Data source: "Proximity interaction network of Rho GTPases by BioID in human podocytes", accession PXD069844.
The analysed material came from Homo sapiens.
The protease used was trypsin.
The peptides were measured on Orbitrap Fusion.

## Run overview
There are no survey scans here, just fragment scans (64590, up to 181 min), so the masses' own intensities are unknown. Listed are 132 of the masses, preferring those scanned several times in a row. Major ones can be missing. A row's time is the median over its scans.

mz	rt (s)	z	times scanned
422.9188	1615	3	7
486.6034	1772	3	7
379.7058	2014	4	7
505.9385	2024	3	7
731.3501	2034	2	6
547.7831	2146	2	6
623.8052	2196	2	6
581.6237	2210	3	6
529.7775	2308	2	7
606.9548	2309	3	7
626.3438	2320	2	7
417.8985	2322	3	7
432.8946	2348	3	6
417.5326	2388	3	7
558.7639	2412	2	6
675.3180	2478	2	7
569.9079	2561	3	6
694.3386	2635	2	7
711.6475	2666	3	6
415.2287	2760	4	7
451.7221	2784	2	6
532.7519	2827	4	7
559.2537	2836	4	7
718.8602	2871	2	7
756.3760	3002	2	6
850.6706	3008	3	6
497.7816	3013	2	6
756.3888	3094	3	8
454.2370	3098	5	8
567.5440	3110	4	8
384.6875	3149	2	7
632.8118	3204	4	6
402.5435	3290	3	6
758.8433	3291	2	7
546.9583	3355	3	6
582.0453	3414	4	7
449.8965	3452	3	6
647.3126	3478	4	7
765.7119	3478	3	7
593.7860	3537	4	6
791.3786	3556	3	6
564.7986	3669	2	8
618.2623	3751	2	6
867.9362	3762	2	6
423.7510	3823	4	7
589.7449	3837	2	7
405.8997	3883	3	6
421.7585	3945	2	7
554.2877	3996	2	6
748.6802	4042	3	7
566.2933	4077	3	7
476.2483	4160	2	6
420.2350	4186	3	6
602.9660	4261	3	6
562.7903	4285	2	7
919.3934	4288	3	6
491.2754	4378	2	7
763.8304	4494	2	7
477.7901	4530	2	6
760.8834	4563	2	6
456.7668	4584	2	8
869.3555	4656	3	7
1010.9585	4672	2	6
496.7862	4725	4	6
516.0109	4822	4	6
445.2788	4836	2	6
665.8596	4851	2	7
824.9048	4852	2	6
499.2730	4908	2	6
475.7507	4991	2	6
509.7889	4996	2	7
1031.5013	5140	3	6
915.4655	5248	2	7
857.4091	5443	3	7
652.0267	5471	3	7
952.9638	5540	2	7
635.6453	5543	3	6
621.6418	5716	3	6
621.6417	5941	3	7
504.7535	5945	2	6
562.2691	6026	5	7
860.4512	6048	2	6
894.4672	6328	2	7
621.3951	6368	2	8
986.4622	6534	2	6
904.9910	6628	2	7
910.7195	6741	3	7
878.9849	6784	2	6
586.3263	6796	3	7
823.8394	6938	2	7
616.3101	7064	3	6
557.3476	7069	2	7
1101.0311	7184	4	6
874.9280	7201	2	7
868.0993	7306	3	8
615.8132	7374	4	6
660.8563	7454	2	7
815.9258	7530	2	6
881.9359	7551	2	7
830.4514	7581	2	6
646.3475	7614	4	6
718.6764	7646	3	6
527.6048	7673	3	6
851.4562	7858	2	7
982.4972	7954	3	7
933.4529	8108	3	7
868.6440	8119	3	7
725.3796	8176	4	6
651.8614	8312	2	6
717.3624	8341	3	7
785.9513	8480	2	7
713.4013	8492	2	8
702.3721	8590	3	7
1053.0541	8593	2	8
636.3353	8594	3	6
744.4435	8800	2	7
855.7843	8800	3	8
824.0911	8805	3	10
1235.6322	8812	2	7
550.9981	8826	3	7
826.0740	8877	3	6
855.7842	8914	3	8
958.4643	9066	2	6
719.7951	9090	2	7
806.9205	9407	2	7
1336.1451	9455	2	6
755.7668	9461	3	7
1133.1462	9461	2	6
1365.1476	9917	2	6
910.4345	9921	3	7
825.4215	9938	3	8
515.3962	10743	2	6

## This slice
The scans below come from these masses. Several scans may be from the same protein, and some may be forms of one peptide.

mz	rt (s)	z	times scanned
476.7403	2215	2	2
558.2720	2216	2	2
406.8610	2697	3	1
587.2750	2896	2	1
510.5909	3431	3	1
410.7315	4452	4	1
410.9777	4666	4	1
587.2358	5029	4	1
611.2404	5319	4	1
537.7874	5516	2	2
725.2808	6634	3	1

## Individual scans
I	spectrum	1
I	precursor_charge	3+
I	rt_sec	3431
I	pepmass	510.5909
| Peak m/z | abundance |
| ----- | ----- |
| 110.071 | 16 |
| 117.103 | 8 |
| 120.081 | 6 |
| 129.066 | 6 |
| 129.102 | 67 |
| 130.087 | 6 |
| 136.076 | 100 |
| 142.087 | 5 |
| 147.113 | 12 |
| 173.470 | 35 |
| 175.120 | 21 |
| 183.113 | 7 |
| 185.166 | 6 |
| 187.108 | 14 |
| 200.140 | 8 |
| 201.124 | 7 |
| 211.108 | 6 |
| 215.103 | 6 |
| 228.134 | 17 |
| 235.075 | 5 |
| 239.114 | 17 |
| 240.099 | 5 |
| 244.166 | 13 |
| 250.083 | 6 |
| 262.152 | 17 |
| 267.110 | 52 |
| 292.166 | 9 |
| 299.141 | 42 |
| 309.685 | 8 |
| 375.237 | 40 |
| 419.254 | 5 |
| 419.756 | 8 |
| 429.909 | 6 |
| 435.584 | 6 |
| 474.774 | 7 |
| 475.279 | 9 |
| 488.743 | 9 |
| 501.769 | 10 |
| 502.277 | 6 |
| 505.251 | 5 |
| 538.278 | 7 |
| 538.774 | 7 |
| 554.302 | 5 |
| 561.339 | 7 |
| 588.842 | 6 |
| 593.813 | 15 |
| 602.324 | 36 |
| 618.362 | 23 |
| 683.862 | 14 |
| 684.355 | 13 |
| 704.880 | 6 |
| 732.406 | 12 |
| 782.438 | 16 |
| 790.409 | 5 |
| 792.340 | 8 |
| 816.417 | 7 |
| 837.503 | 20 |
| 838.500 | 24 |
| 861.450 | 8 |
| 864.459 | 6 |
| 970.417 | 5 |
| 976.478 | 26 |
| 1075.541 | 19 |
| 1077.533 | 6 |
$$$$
Matched peaks:
y1: 175.120
y2: 262.152
y3: 375.237
y4: 561.339
y5: 618.362
y5++: 309.685
y6: 732.406
y7: 861.450
y8: 976.478
y8++: 488.743
y9: 1075.541
y9++: 538.278
y10++: 602.324
y11++: 683.862
b4: 554.302
y10-NH3++: 593.813
a2: 299.141
int(IS-H2O): 183.113
int(VD-CO): 187.108
int(IS): 201.124
int(VD): 215.103
int(YK): 292.166
imm Y: 136.076
Proposed sequence: YYKVDENGK(+58.01)ISR
ID confidence: moderate, 75%
Alternatives: n/a
Protein: Ubiquitin-ribosomal protein eS31 fusion protein (RPS27A, P62979), if the peptide is right

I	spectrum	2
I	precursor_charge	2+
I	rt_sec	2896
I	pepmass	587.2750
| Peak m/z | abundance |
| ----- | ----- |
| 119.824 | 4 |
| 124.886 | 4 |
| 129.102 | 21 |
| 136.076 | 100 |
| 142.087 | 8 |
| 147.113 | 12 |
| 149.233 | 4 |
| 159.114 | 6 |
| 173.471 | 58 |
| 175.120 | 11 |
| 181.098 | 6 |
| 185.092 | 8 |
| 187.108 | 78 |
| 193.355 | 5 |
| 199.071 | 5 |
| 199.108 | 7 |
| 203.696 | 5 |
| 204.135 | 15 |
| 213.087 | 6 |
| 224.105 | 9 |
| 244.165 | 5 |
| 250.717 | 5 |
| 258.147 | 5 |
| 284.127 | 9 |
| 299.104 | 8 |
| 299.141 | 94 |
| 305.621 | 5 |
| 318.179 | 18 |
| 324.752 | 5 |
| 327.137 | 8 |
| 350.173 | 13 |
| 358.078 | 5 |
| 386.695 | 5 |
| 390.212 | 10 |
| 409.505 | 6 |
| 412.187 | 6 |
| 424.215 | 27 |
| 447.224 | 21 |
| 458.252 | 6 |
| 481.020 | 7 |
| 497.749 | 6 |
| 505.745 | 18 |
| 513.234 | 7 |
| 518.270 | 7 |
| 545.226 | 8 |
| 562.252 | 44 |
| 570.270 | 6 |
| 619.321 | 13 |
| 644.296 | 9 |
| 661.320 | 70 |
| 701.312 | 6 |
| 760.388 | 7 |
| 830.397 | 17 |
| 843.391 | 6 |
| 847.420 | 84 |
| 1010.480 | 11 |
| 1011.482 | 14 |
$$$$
Matched peaks:
y1: 147.113
y2: 204.135
y3: 318.179
y4: 447.224
y5: 562.252
y6: 661.320
y7: 847.420
y7++: 424.215
y8: 1010.480
y8++: 505.745
b2: 327.137
b3: 513.234
y1-H2O: 129.102
y2-NH3: 187.108
y5-NH3: 545.226
y6-NH3: 644.296
y7-NH3: 830.397
a2: 299.141
int(YK(+58.01)): 350.173
imm Y: 136.076
y8 M+1: 1011.482
Proposed sequence: YYK(+58.01)VDENGK
ID confidence: moderate, 75%
Alternatives: n/a
Protein: Ubiquitin-ribosomal protein eS31 fusion protein (RPS27A, P62979), if the peptide is right

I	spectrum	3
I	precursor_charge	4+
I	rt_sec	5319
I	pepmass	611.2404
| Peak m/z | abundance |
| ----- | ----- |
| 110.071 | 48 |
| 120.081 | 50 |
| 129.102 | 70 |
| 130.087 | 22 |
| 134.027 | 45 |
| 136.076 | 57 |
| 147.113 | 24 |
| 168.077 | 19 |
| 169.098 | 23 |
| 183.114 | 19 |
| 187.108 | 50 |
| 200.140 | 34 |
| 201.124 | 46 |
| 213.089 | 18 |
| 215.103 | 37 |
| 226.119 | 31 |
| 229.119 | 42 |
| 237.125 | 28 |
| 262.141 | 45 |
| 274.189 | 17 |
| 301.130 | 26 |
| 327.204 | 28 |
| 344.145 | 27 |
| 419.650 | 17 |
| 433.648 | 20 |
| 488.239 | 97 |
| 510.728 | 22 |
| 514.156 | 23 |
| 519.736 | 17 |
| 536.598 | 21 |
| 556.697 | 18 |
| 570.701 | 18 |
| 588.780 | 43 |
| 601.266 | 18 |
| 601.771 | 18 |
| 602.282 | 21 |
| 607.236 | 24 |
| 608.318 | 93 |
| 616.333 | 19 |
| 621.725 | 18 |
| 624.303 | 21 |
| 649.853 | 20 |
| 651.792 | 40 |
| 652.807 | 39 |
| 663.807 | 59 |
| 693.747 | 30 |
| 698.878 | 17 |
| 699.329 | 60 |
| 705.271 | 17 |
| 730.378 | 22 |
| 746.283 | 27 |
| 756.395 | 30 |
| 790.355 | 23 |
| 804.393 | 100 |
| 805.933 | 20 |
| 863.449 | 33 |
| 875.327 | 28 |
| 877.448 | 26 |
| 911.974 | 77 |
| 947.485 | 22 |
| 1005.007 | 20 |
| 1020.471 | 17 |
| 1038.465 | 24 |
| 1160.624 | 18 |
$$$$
Matched peaks:
y1: 147.113
y2: 262.141
y4: 488.239
y5: 616.333
y6: 730.378
y7: 877.448
y8: 1038.465
y8++: 519.736
y9++: 601.266
y10++: 651.792
b2: 301.130
b5: 705.271
b6++: 433.648
b7++: 514.156
b8++: 570.701
y1-H2O: 129.102
y1-NH3: 130.087
y8-H2O++: 510.728
y11-H2O++: 699.329
b10-H2O++: 693.747
imm H: 110.071
imm F: 120.081
imm Y: 136.076
y9++ M+1: 601.771
Proposed sequence: HYC(+58.01)GK(+58.01)C(+58.01)C(+58.01)LTYC(+58.01)FNKPEDK
ID confidence: moderate, 75%
Alternatives: n/a
Protein: Ubiquitin-ribosomal protein eS31 fusion protein (RPS27A, P62979), if the peptide is right

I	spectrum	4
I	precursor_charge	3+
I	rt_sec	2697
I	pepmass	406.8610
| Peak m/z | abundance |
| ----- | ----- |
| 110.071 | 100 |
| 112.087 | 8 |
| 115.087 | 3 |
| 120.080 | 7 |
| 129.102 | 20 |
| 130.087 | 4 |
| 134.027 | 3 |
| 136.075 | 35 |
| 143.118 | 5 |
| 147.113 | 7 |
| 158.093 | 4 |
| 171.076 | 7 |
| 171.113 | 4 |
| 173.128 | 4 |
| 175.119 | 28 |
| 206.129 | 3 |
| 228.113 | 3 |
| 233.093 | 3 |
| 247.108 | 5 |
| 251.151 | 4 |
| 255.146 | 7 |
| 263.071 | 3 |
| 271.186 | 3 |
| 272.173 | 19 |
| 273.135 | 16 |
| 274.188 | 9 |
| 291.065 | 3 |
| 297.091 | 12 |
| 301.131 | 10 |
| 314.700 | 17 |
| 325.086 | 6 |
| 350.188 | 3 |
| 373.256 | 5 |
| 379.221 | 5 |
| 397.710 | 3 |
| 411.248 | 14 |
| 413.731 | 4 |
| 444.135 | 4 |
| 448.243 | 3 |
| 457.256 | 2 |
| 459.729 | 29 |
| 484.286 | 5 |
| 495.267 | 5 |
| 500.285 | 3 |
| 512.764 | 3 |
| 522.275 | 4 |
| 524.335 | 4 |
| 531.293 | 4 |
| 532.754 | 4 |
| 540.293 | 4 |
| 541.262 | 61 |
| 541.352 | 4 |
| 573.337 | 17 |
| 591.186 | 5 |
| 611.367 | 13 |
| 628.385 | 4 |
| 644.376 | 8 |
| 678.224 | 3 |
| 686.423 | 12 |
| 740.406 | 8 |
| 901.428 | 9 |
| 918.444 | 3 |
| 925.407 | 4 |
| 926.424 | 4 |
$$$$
Matched peaks:
y1: 175.119
y2: 272.173
y4: 541.352
y4++: 271.186
y5: 628.385
y5++: 314.700
y6++: 379.221
y7: 918.444
y7++: 459.729
y8++: 541.262
b2: 301.131
b4: 591.186
b5: 678.224
y1-NH3: 158.093
y2-NH3: 255.146
y3-NH3: 411.248
y3-NH3++: 206.129
y4-NH3: 524.335
y5-NH3: 611.367
y6-NH3: 740.406
y7-NH3: 901.428
y8-NH3++: 532.754
b3-H2O: 444.135
a2: 273.135
int(C(+58.01)E-CO): 263.071
int(C(+58.01)E): 291.065
int(YC(+58.01)-CO): 297.091
int(YC(+58.01)): 325.086
imm H: 110.071
imm R-NH3: 112.087
imm Y: 136.075
Proposed sequence: HYC(+58.01)ESLRPR
ID confidence: very high, 99%
Alternatives: n/a
Protein: LIM and cysteine-rich domains protein 1 (LMCD1, Q9NZU5)

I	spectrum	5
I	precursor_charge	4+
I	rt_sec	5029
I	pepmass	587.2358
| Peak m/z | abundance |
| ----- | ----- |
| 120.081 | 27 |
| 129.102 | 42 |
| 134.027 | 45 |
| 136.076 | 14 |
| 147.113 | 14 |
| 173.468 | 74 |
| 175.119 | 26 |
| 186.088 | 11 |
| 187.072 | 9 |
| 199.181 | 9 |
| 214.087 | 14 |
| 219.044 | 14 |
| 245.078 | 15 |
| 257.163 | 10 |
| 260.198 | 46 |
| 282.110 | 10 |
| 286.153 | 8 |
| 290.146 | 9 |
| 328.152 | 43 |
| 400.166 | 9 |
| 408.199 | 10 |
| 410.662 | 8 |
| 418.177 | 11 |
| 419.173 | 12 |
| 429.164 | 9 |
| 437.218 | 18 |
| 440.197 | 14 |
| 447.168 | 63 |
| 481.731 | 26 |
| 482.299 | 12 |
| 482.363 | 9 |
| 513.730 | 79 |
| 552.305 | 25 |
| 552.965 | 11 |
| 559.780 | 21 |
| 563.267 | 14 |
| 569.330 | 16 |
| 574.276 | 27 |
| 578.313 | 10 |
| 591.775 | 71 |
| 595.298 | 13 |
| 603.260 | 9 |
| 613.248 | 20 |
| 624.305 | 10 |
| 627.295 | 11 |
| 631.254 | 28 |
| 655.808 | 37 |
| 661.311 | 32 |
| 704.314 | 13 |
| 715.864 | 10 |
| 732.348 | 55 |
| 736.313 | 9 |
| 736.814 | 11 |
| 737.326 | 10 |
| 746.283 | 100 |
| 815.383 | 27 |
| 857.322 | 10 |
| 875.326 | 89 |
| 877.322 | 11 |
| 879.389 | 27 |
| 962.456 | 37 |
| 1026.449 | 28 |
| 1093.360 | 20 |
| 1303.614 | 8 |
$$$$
Matched peaks:
y1: 175.119
y2: 290.146
y3: 437.218
y4: 574.276
y5: 661.311
y6: 732.348
y7: 879.389
y7++: 440.197
y8: 1026.449
y8++: 513.730
y9++: 563.267
y10++: 591.775
y11++: 627.295
y12++: 655.808
y13++: 736.313
b2: 286.153
b3: 447.168
b5: 631.254
b6: 746.283
b7: 875.326
b9: 1093.360
y7-CH4SO: 815.383
y7-CH4SO++: 408.199
y8-CH4SO: 962.456
y8-CH4SO++: 481.731
y10-CH4SO++: 559.780
y11-CH4SO++: 595.298
y13-CH4SO++: 704.314
b5-H2O: 613.248
b7-H2O: 857.322
a3: 419.173
a5: 603.260
int(GAG): 186.088
int(C(+58.01)G): 219.044
int(DE): 245.078
int(HFD): 400.166
int(PSDE): 429.164
imm F: 120.081
y13++ M+1: 736.814
Proposed sequence: REC(+58.01)PSDEC(+58.01)GAGVFM(+15.99)ASHFDR
ID confidence: very high, 99%
Alternatives: n/a
Protein: Ubiquitin-ribosomal protein eS31 fusion protein (RPS27A, P62979)

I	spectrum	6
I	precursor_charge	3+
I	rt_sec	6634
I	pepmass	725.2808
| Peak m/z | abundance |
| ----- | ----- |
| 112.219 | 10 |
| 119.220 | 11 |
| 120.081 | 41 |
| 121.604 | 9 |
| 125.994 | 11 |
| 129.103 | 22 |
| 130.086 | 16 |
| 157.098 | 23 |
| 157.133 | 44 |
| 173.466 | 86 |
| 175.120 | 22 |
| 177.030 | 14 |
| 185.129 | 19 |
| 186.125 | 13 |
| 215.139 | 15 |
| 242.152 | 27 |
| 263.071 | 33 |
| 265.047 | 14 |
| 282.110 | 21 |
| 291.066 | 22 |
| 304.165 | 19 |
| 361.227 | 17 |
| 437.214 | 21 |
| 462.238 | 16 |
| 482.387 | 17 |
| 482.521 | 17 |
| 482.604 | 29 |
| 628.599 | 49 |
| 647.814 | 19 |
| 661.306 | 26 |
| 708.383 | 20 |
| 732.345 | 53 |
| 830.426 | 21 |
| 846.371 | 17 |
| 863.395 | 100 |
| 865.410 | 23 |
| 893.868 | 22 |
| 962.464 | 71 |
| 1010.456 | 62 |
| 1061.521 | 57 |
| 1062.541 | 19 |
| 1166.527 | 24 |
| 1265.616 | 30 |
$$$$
Compared with scan 5, the neutral mass is about 172.09 Da lighter. Shared peaks include that scan's y1, y3, y5 and y6.
Matched peaks:
y1: 175.120
y3: 437.214
y5: 661.306
y6: 732.345
y7: 863.395
y8: 1010.456
y10: 1166.527
y12++: 647.814
y16++: 893.868
y17+++: 628.599
b2: 291.066
y7-NH3: 846.371
a2: 263.071
int(GVF): 304.165
imm F: 120.081
Proposed sequence: EC(+58.01)PSDEC(+58.01)GAGVFMASHFDR
ID confidence: very high, 99%
Alternatives: n/a
Protein: Ubiquitin-ribosomal protein eS31 fusion protein (RPS27A, P62979)

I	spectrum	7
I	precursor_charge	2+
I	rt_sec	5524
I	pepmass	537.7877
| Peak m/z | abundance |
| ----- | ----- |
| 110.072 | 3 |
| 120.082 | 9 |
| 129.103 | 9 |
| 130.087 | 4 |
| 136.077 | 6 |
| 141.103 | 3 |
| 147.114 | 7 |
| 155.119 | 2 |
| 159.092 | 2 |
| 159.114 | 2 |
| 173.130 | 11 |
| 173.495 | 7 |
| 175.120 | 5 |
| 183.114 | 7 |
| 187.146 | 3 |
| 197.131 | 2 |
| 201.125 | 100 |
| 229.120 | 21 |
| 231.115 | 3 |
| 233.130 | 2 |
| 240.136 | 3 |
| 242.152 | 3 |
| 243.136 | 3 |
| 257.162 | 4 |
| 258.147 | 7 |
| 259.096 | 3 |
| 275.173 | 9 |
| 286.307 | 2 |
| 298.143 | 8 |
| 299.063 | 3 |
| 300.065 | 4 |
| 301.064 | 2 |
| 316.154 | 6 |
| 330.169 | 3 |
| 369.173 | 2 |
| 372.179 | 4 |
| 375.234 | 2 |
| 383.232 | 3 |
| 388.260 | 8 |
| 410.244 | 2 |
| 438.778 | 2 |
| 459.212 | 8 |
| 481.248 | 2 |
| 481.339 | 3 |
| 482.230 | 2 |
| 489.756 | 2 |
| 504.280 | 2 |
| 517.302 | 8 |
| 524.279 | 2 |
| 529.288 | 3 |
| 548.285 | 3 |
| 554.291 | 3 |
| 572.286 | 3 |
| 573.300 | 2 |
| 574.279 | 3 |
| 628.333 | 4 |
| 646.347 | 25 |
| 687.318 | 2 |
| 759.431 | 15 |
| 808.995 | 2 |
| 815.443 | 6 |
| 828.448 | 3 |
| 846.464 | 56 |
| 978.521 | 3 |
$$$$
Matched peaks:
y1: 147.114
y2: 275.173
y3: 388.260
y4: 517.302
y5: 646.347
y6: 759.431
y7: 846.464
b2: 229.120
b3: 316.154
y1-H2O: 129.103
y1-NH3: 130.087
y2-H2O: 257.162
y2-NH3: 258.147
y5-H2O: 628.333
y7-H2O: 828.448
b3-H2O: 298.143
a2: 201.125
int(IQ): 242.152
int(LE): 243.136
int(EE): 259.096
int(SLE): 330.169
int(LEE): 372.179
int(SLEE): 459.212
Proposed sequence: DLSLEEIQK
ID confidence: very high, 99%
Alternatives: n/a
Protein: Stathmin (STMN1, P16949) (or a close relative)

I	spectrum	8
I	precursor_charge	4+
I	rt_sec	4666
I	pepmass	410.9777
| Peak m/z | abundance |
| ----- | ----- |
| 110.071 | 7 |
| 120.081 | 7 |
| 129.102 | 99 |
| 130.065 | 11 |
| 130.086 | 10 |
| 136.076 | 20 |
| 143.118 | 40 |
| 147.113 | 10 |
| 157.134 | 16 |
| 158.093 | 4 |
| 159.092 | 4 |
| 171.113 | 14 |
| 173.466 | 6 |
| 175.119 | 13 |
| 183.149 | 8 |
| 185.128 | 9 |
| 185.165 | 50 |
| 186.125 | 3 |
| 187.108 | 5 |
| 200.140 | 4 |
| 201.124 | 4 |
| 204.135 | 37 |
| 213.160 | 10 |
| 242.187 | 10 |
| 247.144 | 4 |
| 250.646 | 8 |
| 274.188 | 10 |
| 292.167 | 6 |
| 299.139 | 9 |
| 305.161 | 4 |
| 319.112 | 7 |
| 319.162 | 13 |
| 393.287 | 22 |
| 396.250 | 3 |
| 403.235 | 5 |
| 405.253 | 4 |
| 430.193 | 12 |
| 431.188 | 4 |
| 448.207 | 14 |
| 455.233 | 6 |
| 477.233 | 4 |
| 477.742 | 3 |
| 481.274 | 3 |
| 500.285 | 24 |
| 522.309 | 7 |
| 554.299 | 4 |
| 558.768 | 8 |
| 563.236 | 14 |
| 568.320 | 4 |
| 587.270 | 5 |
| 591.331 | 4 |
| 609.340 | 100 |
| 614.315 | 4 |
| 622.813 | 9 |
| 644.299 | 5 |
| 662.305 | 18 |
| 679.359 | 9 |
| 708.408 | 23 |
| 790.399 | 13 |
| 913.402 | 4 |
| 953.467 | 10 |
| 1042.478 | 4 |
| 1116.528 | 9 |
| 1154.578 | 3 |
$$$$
Matched peaks:
y1: 147.113
y2: 204.135
y3: 319.162
y4: 448.207
y5: 563.236
y6: 662.305
y7: 790.399
y8: 953.467
y8++: 477.233
y9: 1116.528
y9++: 558.768
y10++: 622.813
y11++: 679.359
b2: 185.128
y1-H2O: 129.102
y1-NH3: 130.086
y2-H2O: 186.125
y2-NH3: 187.108
y4-H2O: 430.193
y4-NH3: 431.188
y6-H2O: 644.299
a2: 157.134
int(LKY): 405.253
int(KYY): 455.233
int(YYKV): 554.299
int(LKYY): 568.320
imm Y: 136.076
Proposed sequence: LAVLKYYKVDEN(+0.98)GK
ID confidence: very high, 99%
Alternatives: n/a
Protein: Ubiquitin-ribosomal protein eS31 fusion protein (RPS27A, P62979)

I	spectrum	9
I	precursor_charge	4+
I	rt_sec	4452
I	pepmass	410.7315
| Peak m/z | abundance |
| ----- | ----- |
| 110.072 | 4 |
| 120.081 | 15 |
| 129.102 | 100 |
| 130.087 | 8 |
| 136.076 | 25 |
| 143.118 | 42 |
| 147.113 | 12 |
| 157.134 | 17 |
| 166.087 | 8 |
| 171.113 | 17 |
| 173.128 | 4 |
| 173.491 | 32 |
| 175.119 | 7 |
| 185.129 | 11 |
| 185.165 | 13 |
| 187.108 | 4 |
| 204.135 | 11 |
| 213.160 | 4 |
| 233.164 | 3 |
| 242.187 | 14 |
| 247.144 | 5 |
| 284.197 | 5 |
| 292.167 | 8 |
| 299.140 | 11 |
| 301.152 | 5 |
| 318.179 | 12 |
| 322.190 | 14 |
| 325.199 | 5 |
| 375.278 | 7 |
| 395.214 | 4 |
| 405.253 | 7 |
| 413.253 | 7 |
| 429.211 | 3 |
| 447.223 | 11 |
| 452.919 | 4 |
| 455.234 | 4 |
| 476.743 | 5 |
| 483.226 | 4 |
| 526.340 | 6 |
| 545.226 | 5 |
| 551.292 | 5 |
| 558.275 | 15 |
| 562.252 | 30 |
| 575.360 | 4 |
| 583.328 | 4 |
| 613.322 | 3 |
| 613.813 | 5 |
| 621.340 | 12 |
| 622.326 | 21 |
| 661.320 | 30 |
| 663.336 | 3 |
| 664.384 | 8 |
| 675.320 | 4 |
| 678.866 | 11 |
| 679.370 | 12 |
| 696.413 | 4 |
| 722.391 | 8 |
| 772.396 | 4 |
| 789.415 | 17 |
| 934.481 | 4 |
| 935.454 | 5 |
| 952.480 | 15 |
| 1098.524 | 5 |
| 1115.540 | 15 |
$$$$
Against scan 8, this peptide measures about 0.98 Da lighter. Shared peaks include scan 8's b2, y1 and y2. Shifted by that mass: that scan's y3 to 318.179, y4 to 447.223, y5 to 562.252, y6 to 661.320, y7 to 789.415.
Matched peaks:
y1: 147.113
y2: 204.135
y3: 318.179
y4: 447.223
y5: 562.252
y6: 661.320
y7: 789.415
y7++: 395.214
y8: 952.480
y8++: 476.743
y9: 1115.540
y9++: 558.275
y10++: 622.326
y11++: 678.866
y11+++: 452.919
b2: 185.129
b3: 284.197
y1-H2O: 129.102
y1-NH3: 130.087
y2-NH3: 187.108
y3-NH3: 301.152
y4-H2O: 429.211
y5-NH3: 545.226
y7-NH3: 772.396
y8-H2O: 934.481
y8-NH3: 935.454
y9-NH3: 1098.524
y10-H2O++: 613.322
y10-NH3++: 613.813
a2: 157.134
int(AV-CO): 143.118
int(AV): 171.113
int(VL-CO): 185.165
int(VL): 213.160
int(LK): 242.187
int(KY): 292.167
int(LKY): 405.253
int(KYY): 455.234
int(KYYK): 583.328
imm Y: 136.076
y11++ M+1: 679.370
Proposed sequence: LAVLKYYKVDENGK
ID confidence: very high, 99%
Alternatives: n/a
Protein: Ubiquitin-ribosomal protein eS31 fusion protein (RPS27A, P62979)

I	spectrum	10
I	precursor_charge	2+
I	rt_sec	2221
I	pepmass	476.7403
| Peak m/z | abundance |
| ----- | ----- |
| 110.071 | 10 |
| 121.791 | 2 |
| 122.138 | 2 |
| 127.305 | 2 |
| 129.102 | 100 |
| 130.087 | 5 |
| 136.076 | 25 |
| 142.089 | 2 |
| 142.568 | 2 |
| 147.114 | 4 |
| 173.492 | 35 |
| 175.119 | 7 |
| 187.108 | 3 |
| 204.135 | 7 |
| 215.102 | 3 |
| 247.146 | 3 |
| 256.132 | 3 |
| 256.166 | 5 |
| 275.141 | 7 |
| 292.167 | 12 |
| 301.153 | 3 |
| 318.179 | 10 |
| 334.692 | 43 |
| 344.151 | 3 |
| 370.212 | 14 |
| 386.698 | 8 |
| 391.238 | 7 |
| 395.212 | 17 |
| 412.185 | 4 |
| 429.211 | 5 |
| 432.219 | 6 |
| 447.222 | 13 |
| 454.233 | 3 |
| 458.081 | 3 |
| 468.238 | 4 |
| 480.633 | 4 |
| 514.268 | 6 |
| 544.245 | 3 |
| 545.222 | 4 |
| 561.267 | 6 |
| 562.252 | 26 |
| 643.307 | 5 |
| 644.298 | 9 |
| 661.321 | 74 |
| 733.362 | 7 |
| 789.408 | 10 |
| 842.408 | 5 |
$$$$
Relative to scan 9, the neutral mass is about 687.43 Da lighter. Shared peaks include scan 9's y1, y2, y3, y4, y5, y6, y7 and y7++.
Matched peaks:
y1: 147.114
y2: 204.135
y3: 318.179
y4: 447.222
y5: 562.252
y6: 661.321
y7: 789.408
y7++: 395.212
b2: 292.167
b3: 391.238
y1-H2O: 129.102
y1-NH3: 130.087
y2-NH3: 187.108
y3-NH3: 301.153
y4-H2O: 429.211
y5-H2O: 544.245
y5-NH3: 545.222
y6-H2O: 643.307
y6-NH3: 644.298
y7-NH3++: 386.698
b2-NH3: 275.141
prec-NH3++: 468.238
int(VD): 215.102
imm Y: 136.076
Proposed sequence: YKVDENGK
ID confidence: very high, 99%
Alternatives: n/a
Protein: Ubiquitin-ribosomal protein eS31 fusion protein (RPS27A, P62979)

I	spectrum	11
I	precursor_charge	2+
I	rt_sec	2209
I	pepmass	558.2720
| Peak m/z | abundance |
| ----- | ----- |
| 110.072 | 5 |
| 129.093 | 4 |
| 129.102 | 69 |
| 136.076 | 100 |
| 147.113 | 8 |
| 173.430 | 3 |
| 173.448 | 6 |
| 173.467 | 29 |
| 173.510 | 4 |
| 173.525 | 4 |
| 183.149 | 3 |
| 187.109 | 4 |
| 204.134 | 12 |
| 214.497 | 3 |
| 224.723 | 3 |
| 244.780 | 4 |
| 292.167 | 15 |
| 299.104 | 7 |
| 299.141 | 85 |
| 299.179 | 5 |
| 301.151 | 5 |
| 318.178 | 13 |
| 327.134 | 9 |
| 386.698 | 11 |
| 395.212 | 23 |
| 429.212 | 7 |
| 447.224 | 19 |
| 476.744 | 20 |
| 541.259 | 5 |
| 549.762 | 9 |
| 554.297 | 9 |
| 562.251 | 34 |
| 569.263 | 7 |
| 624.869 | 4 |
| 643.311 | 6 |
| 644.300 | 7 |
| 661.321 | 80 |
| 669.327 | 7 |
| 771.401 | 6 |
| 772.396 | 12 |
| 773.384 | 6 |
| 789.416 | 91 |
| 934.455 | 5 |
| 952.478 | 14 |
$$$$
Against scan 10, this peptide measures about 163.06 Da heavier. Recurring here: scan 10's y1, y2, y3, y4, y5, y6, y7 and y7++. Moved by the same mass: that scan's b3 to 554.297 (b4 here).
Matched peaks:
y1: 147.113
y2: 204.134
y3: 318.178
y4: 447.224
y5: 562.251
y6: 661.321
y7: 789.416
y7++: 395.212
y8: 952.478
y8++: 476.744
b2: 327.134
b4: 554.297
b5: 669.327
y1-H2O: 129.102
y2-NH3: 187.109
y3-NH3: 301.151
y4-H2O: 429.212
y6-H2O: 643.311
y6-NH3: 644.300
y7-H2O: 771.401
y7-NH3: 772.396
y7-NH3++: 386.698
y8-H2O: 934.455
a2: 299.141
prec-NH3++: 549.762
int(YK): 292.167
imm Y: 136.076
Proposed sequence: YYKVDENGK
ID confidence: very high, 99%
Alternatives: n/a
Protein: Ubiquitin-ribosomal protein eS31 fusion protein (RPS27A, P62979)

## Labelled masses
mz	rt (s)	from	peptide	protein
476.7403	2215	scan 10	YKVDENGK	RPS27A
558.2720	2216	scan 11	YYKVDENGK	RPS27A
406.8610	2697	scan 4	HYC(+58.01)ESLRPR	LMCD1
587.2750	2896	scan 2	YYK(+58.01)VDENGK (uncertain)	RPS27A, if the peptide is right
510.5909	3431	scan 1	YYKVDENGK(+58.01)ISR (uncertain)	RPS27A, if the peptide is right
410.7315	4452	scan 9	LAVLKYYKVDENGK	RPS27A
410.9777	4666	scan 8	LAVLKYYKVDEN(+0.98)GK	RPS27A
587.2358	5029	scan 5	REC(+58.01)PSDEC(+58.01)GAGVFM(+15.99)ASHFDR	RPS27A
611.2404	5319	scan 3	HYC(+58.01)GK(+58.01)C(+58.01)C(+58.01)LTYC(+58.01)FNKPEDK (uncertain)	RPS27A, if the peptide is right
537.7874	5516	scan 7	DLSLEEIQK	STMN1 (or a close relative)
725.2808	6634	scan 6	EC(+58.01)PSDEC(+58.01)GAGVFMASHFDR	RPS27A

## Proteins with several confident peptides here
- Scans 5, 6, 8, 9, 10 and 11: 5 peptides of Ubiquitin-ribosomal protein eS31 fusion protein (RPS27A, P62979). These scans cover residues 100-113 and 119-138 of its 156 residues. Scans 1, 2 and 3 may belong here too.